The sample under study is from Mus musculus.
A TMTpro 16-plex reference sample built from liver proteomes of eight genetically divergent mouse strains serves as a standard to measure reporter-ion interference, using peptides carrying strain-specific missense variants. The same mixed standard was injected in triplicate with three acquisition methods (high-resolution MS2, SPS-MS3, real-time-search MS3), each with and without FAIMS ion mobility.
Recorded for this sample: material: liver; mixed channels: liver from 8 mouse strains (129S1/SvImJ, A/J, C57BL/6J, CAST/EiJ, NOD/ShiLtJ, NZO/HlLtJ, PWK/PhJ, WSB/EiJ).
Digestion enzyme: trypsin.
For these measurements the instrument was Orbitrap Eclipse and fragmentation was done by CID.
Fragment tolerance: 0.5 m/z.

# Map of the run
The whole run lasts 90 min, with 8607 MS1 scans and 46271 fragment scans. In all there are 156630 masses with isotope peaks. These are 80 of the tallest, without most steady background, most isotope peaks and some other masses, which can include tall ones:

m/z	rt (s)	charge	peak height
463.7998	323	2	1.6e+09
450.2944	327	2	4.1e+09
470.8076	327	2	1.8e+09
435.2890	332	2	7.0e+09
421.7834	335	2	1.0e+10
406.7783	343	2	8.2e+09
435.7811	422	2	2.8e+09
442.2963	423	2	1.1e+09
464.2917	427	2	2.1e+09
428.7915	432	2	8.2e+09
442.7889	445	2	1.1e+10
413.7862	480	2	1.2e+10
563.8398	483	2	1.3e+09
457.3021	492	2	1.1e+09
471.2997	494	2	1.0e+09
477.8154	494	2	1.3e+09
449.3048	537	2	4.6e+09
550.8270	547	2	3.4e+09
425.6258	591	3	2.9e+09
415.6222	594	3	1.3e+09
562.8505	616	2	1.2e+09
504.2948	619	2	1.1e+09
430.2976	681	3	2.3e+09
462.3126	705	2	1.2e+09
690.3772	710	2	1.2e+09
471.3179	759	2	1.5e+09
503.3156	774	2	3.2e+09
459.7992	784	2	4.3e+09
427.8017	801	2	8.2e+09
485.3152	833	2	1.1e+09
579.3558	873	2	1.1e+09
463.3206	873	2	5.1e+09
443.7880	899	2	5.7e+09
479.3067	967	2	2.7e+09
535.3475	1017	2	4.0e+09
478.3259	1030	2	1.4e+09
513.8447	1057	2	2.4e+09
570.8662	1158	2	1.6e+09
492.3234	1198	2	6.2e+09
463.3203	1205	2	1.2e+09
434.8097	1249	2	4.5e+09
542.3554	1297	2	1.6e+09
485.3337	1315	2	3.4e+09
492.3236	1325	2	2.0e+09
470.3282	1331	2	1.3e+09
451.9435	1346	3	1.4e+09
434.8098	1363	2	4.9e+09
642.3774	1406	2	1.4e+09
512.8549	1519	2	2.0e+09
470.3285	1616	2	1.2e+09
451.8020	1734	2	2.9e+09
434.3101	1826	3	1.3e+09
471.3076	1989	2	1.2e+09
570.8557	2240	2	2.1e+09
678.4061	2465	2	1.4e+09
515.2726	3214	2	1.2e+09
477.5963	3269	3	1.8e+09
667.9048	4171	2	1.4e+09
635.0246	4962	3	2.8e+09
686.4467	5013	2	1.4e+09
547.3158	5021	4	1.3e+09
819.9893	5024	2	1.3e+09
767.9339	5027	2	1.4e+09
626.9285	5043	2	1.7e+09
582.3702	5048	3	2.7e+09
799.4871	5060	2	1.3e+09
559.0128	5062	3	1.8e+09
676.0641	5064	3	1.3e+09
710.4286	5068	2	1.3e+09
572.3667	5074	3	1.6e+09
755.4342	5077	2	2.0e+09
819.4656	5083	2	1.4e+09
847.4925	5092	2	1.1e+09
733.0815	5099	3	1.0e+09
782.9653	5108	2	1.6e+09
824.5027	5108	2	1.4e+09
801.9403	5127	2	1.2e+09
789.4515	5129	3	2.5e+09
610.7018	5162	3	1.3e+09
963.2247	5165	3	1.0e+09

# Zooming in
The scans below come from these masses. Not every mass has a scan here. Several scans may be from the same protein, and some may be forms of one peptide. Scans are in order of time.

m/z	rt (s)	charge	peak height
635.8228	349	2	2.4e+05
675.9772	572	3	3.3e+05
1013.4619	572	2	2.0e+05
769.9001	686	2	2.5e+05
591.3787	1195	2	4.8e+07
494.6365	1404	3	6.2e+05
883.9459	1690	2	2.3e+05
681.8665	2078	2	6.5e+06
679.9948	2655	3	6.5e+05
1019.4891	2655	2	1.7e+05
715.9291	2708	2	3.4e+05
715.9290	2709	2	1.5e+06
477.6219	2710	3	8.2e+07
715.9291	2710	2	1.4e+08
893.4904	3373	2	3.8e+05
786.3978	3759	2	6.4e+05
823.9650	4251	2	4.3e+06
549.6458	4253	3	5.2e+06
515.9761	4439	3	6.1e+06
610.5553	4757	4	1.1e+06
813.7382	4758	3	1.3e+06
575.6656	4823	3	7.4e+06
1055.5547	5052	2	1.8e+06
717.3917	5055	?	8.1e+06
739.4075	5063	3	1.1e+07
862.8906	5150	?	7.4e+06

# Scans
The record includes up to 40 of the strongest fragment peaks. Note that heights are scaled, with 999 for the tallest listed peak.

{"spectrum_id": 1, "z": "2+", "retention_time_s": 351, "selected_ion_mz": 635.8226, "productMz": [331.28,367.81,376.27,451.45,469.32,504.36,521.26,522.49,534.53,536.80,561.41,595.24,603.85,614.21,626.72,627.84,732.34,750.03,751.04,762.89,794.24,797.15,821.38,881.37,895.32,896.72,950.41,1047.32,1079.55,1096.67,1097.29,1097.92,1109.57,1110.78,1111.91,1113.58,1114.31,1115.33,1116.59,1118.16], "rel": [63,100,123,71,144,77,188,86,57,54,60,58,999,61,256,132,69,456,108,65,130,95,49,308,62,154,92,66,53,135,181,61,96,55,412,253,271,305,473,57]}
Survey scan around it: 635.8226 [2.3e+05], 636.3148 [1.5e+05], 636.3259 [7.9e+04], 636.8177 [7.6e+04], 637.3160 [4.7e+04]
Assignment: [TMTpro]-ATGSEMSQR
Confidence: near certain
Source protein: Desmoplakin (Dsp, E9Q557)
Peaks accounted for:
376.27	b1
504.36	y4-NH3
521.26	y4
534.53	b3
626.72	precursor-H2O(2+)
732.34	b5-H2O
794.24	y7
881.37	b6
895.32	y8
950.41	b7-H2O
1079.55	b8-NH3
1096.67	b8

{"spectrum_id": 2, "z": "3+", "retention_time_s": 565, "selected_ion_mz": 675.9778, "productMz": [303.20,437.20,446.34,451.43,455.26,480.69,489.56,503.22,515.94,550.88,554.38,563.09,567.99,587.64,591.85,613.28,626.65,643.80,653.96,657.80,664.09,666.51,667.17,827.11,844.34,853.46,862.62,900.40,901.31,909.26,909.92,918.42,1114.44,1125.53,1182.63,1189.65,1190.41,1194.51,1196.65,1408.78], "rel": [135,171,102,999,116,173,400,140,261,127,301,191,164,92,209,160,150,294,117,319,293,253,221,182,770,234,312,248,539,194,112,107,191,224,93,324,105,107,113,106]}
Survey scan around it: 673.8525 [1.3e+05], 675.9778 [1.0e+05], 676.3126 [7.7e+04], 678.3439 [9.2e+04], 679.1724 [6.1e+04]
Assignment: [TMTpro]-TEADSTSEGPEDEAQR
Confidence: very likely
Source protein: Inverted formin-2 (Inf2, Q0GNC1)
Peaks accounted for:
303.20	y2
451.43	y8(2+)
455.26	b6(2+)
503.22	y4
515.94	y9(2+)
554.38	b8-H2O(2+)
563.09	b8(2+)
591.85	b9(2+)
827.11	b13(2+)
844.34	y7
853.46	b14-H2O(2+)
862.62	b14(2+)
901.31	y8
909.26	b6
1125.53	b8
1182.63	b9
1408.78	b11

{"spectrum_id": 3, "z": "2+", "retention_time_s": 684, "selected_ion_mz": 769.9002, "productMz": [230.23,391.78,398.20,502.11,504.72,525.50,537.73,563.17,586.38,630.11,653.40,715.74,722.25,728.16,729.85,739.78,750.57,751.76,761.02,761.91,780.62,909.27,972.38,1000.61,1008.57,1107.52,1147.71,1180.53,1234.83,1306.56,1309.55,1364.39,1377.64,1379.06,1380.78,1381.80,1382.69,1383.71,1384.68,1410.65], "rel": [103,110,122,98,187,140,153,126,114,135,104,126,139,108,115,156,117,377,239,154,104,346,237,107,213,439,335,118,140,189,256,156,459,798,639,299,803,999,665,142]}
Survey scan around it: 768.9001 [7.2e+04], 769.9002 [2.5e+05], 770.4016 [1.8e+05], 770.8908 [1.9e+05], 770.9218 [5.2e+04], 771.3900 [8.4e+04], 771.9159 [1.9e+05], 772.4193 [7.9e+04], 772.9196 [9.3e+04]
Assignment: [TMTpro]-SQC[Carbamidomethyl]TQVVQER
Confidence: very likely
Source protein: Desmoplakin (Dsp, E9Q557)
Peaks accounted for:
502.11	b2-H2O
630.11	y5
761.02	precursor-H2O(2+)
909.27	b5
1008.57	b6
1107.52	b7
1147.71	y9
1364.39	b9

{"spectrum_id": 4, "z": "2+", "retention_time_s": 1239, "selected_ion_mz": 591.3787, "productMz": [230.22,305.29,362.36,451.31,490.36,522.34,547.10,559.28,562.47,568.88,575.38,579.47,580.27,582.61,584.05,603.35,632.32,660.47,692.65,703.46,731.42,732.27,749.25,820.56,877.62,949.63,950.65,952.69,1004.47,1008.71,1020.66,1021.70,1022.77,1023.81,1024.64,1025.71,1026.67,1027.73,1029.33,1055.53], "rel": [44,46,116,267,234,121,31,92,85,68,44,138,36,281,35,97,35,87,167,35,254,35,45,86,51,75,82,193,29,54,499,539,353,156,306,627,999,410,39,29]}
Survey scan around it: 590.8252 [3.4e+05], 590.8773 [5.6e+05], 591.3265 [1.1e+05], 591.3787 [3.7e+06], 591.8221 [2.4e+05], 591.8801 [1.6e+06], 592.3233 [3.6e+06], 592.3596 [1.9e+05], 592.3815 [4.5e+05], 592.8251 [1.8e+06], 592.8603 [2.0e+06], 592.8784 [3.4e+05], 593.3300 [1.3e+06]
Assignment: [TMTpro]-GAGLGAK[TMTpro]
Confidence: near certain
Source protein: RNA-binding protein 5 (Rbm5, Q91YE7)
Peaks accounted for:
362.36	b1
451.31	y1
490.36	b3
522.34	y2
562.47	y3-NH3
575.38	a4
579.47	y3
580.27	y3 isotope
582.61	precursor-H2O(2+)
603.35	b4
660.47	b5
692.65	y4
703.46	a6
731.42	b6
732.27	b6 isotope
820.56	y6

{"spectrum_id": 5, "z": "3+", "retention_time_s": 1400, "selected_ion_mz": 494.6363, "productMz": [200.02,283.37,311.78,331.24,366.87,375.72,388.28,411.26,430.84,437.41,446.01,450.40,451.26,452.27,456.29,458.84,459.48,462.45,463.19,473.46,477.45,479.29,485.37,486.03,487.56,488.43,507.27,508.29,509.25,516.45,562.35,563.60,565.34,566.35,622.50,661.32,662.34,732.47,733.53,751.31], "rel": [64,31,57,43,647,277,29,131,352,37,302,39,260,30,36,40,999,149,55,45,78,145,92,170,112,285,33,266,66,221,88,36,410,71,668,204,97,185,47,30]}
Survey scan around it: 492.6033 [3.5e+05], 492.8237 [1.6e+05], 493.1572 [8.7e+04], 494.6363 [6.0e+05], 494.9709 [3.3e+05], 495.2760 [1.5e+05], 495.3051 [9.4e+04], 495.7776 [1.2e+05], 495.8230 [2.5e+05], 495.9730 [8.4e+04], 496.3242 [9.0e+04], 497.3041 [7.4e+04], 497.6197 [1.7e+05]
Assignment: [TMTpro]-GTVVAQGGGK[TMTpro]
Confidence: near certain
Source protein: Protein unc-45 homolog A (Unc45a, Q99KD5)
Peaks accounted for:
311.78	y4(2+)
366.87	b5(2+)
375.72	y5(2+)
411.26	y6(2+)
430.84	b6(2+)
450.40	b7-H2O(2+)
451.26	y1
452.27	y1 isotope
459.48	b7(2+)
463.19	b2
487.56	b8(2+)
507.27	b9-H2O(2+)
508.29	y2
509.25	y2 isotope
516.45	b9(2+)
562.35	b3
565.34	y3
566.35	y3 isotope
622.50	y4
661.32	b4
662.34	b4 isotope
732.47	b5
733.53	b5 isotope

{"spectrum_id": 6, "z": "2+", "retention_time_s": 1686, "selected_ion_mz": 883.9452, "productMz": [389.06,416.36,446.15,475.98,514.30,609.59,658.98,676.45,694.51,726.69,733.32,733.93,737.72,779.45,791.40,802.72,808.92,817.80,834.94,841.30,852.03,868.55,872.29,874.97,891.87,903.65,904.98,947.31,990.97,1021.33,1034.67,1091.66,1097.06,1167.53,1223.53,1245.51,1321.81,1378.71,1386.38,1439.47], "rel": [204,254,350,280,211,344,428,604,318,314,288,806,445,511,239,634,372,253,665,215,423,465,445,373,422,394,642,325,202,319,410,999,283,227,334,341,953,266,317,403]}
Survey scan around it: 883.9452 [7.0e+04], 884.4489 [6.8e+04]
Assignment: [TMTpro]-GQGSVSASITEGQQN
Confidence: likely
Source protein: Protein SEC13 homolog (Sec13, Q9D1M0), if the peptide is right
Peaks accounted for:
389.06	y3
446.15	y4
676.45	y6
733.32	b5
874.97	precursor-H2O(2+)
947.31	y9
1034.67	y10
1091.66	b9
1321.81	b11
1378.71	b12

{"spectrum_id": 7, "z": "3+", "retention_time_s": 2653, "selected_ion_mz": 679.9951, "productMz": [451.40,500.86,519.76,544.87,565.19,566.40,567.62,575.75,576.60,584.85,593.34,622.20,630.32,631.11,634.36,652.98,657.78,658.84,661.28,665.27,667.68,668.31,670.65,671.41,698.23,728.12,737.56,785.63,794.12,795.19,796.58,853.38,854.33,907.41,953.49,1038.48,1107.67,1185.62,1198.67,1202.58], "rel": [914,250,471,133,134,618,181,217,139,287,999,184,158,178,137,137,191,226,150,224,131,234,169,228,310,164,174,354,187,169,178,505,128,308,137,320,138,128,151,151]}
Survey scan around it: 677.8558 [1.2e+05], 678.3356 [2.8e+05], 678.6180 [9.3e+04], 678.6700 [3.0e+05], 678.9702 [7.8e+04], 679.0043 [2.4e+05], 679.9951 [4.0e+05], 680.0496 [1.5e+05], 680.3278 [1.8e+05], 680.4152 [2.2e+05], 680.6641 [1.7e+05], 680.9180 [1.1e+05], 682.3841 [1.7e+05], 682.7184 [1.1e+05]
Assignment: [TMTpro]-NSQGSEMFGDDDK[TMTpro]
Confidence: near certain
Source protein: Desmoplakin (Dsp, E9Q557)
Peaks accounted for:
451.40	y1
500.86	y6(2+)
519.76	b7(2+)
566.40	y2
593.34	b8(2+)
631.11	y8(2+)
634.36	b3
728.12	b11-H2O(2+)
785.63	b12-H2O(2+)
796.58	y4
853.38	y5
854.33	y5 isotope
907.41	b6
1038.48	b7
1185.62	b8

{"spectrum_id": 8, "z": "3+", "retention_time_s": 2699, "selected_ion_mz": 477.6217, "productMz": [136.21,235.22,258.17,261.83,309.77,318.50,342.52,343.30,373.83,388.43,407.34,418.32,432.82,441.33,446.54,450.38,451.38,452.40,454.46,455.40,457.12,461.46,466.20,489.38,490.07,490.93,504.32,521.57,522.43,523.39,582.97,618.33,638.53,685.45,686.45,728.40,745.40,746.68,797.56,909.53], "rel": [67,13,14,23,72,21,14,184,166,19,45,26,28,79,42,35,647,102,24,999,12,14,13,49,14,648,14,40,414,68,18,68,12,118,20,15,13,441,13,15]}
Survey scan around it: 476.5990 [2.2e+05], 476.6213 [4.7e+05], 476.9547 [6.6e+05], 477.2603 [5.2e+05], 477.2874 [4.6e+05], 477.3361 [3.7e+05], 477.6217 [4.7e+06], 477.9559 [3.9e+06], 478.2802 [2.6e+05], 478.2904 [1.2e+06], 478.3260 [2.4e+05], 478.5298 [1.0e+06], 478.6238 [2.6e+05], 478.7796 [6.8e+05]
Assignment: [TMTpro]-LAEQYAK[TMTpro]
Confidence: very likely
Source protein: Ornithine transcarbamylase, mitochondrial (Otc, P11725)
Peaks accounted for:
136.21	immonium Y
261.83	y2(2+)
309.77	b3(2+)
343.30	y3(2+)
373.83	b4(2+)
407.34	y4(2+)
418.32	b1
446.54	b5-H2O(2+)
451.38	y1
452.40	y1 isotope
455.40	b5(2+)
489.38	b2
490.93	b6(2+)
522.43	y2
523.39	y2 isotope
618.33	b3
685.45	y3
686.45	y3 isotope
909.53	b5

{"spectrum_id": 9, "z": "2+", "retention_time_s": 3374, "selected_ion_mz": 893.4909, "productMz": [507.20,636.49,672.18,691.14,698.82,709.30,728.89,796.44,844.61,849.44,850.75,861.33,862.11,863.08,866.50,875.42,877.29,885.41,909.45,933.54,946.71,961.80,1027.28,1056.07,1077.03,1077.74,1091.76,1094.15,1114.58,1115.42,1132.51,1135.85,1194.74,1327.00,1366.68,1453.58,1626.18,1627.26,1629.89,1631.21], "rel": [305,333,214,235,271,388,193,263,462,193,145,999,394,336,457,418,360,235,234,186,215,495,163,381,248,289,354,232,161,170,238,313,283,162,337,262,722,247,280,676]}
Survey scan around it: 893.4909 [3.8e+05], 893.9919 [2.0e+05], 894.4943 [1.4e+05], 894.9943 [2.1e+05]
Assignment: [TMTpro]-DSELQLSEEK[TMTpro]
Confidence: near certain
Source protein: Serine/threonine-protein phosphatase 4 regulatory subunit 2 (Ppp4r2, Q0VGB7)
Peaks accounted for:
507.20	b2
636.49	b3
709.30	y3
796.44	y4
849.44	a5
877.29	b5
885.41	precursor-NH3(2+)
909.45	y5
1077.74	b7
1132.51	y7-H2O
1366.68	y9

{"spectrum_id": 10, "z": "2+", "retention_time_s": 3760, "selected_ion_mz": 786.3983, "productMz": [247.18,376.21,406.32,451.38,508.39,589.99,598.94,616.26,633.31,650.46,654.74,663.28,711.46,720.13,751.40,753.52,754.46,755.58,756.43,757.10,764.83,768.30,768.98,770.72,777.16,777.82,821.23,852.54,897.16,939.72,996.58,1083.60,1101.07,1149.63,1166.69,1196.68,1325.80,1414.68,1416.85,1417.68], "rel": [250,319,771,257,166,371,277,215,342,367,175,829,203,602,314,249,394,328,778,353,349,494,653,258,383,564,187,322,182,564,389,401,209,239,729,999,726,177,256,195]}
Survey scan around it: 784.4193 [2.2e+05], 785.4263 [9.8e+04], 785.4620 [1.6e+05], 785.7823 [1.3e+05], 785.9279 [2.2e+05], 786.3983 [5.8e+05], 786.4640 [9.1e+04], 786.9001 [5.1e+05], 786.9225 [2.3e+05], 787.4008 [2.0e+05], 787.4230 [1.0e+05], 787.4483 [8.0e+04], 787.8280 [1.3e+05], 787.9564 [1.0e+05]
Assignment: [TMTpro]-TPFTTSGSLENN
Confidence: near certain
Source protein: Cysteine dioxygenase type 1 (Cdo1, P60334)
Peaks accounted for:
247.18	y2
376.21	y3
406.32	b1
616.26	y6-NH3
633.31	y6
650.46	b3
751.40	b4
777.82	precursor-H2O(2+)
821.23	y8
852.54	b5
996.58	b7
1083.60	b8
1149.63	y11-NH3
1166.69	y11
1196.68	b9
1325.80	b10

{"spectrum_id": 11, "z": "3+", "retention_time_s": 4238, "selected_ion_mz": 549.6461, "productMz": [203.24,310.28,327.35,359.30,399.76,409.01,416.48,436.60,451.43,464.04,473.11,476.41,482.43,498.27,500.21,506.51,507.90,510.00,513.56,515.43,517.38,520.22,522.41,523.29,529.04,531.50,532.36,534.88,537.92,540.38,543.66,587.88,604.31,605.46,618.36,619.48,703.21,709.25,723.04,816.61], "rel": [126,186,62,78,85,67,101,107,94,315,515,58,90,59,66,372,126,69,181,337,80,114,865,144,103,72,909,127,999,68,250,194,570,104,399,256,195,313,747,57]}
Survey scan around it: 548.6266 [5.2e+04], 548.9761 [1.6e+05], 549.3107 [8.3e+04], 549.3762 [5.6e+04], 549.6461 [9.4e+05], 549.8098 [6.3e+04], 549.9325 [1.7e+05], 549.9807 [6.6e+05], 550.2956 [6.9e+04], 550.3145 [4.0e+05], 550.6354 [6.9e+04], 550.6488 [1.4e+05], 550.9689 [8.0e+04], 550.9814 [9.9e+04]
Assignment: [TMTpro]-VLTPTQVMNRPS
Confidence: near certain
Source protein: Phosphatidylethanolamine-binding protein 1 (Pebp1, P70296)
Peaks accounted for:
203.24	y2
359.30	y3
416.48	y7(2+)
464.04	b6-H2O(2+)
473.11	y4
513.56	b7-H2O(2+)
515.43	y9(2+)
517.38	b2
522.41	b7(2+)
543.66	precursor-H2O(3+)
587.88	b8(2+)
604.31	y5
605.46	y5 isotope
618.36	b3
703.21	y6
723.04	b10(2+)
816.61	b5

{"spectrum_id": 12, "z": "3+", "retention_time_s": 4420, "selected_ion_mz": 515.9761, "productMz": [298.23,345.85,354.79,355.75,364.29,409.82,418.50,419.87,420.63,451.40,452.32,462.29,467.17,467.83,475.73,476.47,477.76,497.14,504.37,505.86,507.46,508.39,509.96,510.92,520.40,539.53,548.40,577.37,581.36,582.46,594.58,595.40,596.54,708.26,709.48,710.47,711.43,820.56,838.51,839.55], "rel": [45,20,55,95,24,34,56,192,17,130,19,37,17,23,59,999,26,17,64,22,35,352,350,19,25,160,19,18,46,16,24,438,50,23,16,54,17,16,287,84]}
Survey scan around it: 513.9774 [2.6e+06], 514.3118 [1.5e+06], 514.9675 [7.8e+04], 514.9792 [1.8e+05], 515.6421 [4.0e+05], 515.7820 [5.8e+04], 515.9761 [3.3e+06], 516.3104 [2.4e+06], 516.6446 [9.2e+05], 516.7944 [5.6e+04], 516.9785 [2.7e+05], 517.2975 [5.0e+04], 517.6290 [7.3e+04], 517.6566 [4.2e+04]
Assignment: [TMTpro]-LYEQLSGK[TMTpro]
Confidence: near certain
Source protein: Phosphatidylethanolamine-binding protein 1 (Pebp1, P70296)
Peaks accounted for:
298.23	y3(2+)
345.85	y4-H2O(2+)
354.79	y4(2+)
355.75	b3(2+)
409.82	y5-H2O(2+)
419.87	b4(2+)
451.40	y1
452.32	y1 isotope
476.47	b5(2+)
508.39	y2
509.96	precursor-H2O(3+)
539.53	b7-H2O(2+)
581.36	b2
582.46	b2 isotope
595.40	y3
596.54	y3 isotope
710.47	b3
711.43	b3 isotope
838.51	b4
839.55	b4 isotope

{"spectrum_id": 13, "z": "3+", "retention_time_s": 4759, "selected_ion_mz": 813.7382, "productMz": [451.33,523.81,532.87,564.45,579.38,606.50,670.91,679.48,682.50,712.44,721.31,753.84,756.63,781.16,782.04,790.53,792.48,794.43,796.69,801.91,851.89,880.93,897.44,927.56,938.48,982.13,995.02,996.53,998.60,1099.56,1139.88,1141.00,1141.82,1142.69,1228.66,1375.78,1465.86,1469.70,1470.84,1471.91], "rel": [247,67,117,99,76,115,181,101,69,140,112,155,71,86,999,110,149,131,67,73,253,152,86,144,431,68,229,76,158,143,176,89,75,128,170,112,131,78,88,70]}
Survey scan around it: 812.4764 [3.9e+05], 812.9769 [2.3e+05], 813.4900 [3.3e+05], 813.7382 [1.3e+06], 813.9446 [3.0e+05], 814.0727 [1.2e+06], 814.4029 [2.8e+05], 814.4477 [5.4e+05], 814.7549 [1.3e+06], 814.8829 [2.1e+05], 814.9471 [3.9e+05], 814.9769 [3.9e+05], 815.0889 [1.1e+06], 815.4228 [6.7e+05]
Assignment: [TMTpro]-AYDATTHFETTCDDIK[TMTpro]
Confidence: near certain
Source protein: Rab GDP dissociation inhibitor beta (Gdi2, Q61598)
Peaks accounted for:
451.33	y1
523.81	b7-H2O(2+)
532.87	b7(2+)
564.45	y2
606.50	b8(2+)
670.91	b9(2+)
679.48	y3
712.44	b10-H2O(2+)
721.31	b10(2+)
794.43	y4
880.93	b13(2+)
897.44	y5
927.56	b6
938.48	b14(2+)
995.02	b15(2+)
998.60	y6
1099.56	y7
1228.66	y8
1375.78	y9

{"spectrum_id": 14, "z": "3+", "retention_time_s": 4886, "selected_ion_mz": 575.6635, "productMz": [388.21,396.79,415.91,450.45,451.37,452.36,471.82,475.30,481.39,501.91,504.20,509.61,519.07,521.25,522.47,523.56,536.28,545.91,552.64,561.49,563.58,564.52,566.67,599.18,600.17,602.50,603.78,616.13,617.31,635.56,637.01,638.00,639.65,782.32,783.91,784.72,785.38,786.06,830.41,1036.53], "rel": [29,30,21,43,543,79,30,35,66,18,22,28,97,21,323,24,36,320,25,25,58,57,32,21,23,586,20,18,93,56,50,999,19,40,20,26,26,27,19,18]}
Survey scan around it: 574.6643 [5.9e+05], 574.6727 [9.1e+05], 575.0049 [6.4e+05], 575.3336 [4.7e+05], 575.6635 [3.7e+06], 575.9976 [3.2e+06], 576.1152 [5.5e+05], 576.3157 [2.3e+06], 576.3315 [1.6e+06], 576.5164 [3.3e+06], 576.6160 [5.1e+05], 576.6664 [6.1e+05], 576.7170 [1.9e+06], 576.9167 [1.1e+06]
Assignment: [TMTpro]-AVPEEMELAK[TMTpro]
Confidence: near certain
Source protein: Dihydropyrimidine dehydrogenase [NADP(+)] (Dpyd, Q8CHR6)
Peaks accounted for:
415.91	b5(2+)
451.37	y1
452.36	y1 isotope
475.30	b2
481.39	b6(2+)
522.47	y2
523.56	y2 isotope
545.91	b7(2+)
602.50	b8(2+)
635.56	y3
638.00	b9(2+)

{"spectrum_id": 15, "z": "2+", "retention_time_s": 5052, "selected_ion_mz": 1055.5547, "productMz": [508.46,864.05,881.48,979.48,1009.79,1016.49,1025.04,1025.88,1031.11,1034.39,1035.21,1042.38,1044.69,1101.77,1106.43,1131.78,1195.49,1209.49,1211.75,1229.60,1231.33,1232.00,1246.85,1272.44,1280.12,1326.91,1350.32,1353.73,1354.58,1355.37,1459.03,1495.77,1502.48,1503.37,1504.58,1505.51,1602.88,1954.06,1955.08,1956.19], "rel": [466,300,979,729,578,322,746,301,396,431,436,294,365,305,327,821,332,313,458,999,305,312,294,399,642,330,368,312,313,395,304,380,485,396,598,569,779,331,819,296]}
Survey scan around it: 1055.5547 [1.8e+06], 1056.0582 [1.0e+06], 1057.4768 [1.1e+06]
Assignment: [TMTpro]-GIMEEDSYPYIGK[TMTpro]
Confidence: near certain
Source protein: Pro-cathepsin H (Ctsh, P49935)
Peaks accounted for:
508.46	y2
881.48	y5
979.48	b6
1044.69	y6
1131.78	y7
1229.60	b8
1246.85	y8
1504.58	y10
1505.51	y10 isotope
1602.88	b11

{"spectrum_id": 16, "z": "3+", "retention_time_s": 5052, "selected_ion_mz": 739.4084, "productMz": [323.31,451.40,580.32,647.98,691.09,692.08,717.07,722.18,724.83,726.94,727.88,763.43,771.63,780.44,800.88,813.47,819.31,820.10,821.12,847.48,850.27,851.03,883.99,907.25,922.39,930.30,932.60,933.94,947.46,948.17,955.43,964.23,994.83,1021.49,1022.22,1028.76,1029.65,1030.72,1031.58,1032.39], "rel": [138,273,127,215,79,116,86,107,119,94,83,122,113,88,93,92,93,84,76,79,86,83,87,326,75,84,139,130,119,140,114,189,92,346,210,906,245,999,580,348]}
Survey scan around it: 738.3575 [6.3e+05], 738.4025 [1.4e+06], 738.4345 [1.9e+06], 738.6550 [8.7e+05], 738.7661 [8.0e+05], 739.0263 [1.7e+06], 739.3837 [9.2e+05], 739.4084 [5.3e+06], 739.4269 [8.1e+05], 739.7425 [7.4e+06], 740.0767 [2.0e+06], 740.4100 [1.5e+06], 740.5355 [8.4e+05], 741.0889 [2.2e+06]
Assignment: not identified

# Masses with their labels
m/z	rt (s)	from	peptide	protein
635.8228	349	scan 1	[TMTpro]-ATGSEMSQR	Dsp
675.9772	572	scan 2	[TMTpro]-TEADSTSEGPEDEAQR	Inf2
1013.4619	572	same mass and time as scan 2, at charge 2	[TMTpro]-TEADSTSEGPEDEAQR	Inf2
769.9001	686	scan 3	[TMTpro]-SQC[Carbamidomethyl]TQVVQER	Dsp
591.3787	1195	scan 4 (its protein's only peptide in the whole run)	[TMTpro]-GAGLGAK[TMTpro]	Rbm5 (rests on one peptide)
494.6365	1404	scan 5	[TMTpro]-GTVVAQGGGK[TMTpro]	Unc45a
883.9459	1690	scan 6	[TMTpro]-GQGSVSASITEGQQN (uncertain)	Sec13, if the peptide is right
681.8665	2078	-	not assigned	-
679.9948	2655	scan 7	[TMTpro]-NSQGSEMFGDDDK[TMTpro]	Dsp
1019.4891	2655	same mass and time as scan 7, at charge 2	[TMTpro]-NSQGSEMFGDDDK[TMTpro]	Dsp
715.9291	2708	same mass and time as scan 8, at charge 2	[TMTpro]-LAEQYAK[TMTpro]	Otc
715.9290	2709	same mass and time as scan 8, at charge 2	[TMTpro]-LAEQYAK[TMTpro]	Otc
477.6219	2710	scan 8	[TMTpro]-LAEQYAK[TMTpro]	Otc
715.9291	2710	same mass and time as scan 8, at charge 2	[TMTpro]-LAEQYAK[TMTpro]	Otc
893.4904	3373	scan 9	[TMTpro]-DSELQLSEEK[TMTpro]	Ppp4r2
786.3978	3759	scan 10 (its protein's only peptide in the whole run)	[TMTpro]-TPFTTSGSLENN	Cdo1 (rests on one peptide)
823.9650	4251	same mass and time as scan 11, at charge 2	[TMTpro]-VLTPTQVMNRPS	Pebp1
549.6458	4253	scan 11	[TMTpro]-VLTPTQVMNRPS	Pebp1
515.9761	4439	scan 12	[TMTpro]-LYEQLSGK[TMTpro]	Pebp1
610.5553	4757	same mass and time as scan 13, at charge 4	[TMTpro]-AYDATTHFETTCDDIK[TMTpro]	Gdi2
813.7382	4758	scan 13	[TMTpro]-AYDATTHFETTCDDIK[TMTpro]	Gdi2
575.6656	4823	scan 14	[TMTpro]-AVPEEMELAK[TMTpro]	Dpyd
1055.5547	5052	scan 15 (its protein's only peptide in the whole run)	[TMTpro]-GIMEEDSYPYIGK[TMTpro]	Ctsh (rests on one peptide)
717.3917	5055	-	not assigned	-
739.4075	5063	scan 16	not assigned	-
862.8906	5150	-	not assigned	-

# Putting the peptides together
- Scans 1, 3 and 7: 3 peptides of Desmoplakin (Dsp, E9Q557). These scans cover residues 605-617, 1447-1455 and 1815-1824 of its 2883 residues.
- Scans 11 and 12: 2 peptides of Phosphatidylethanolamine-binding protein 1 (Pebp1, P70296). These scans cover residues 40-51 and 180-187 of its 187 residues.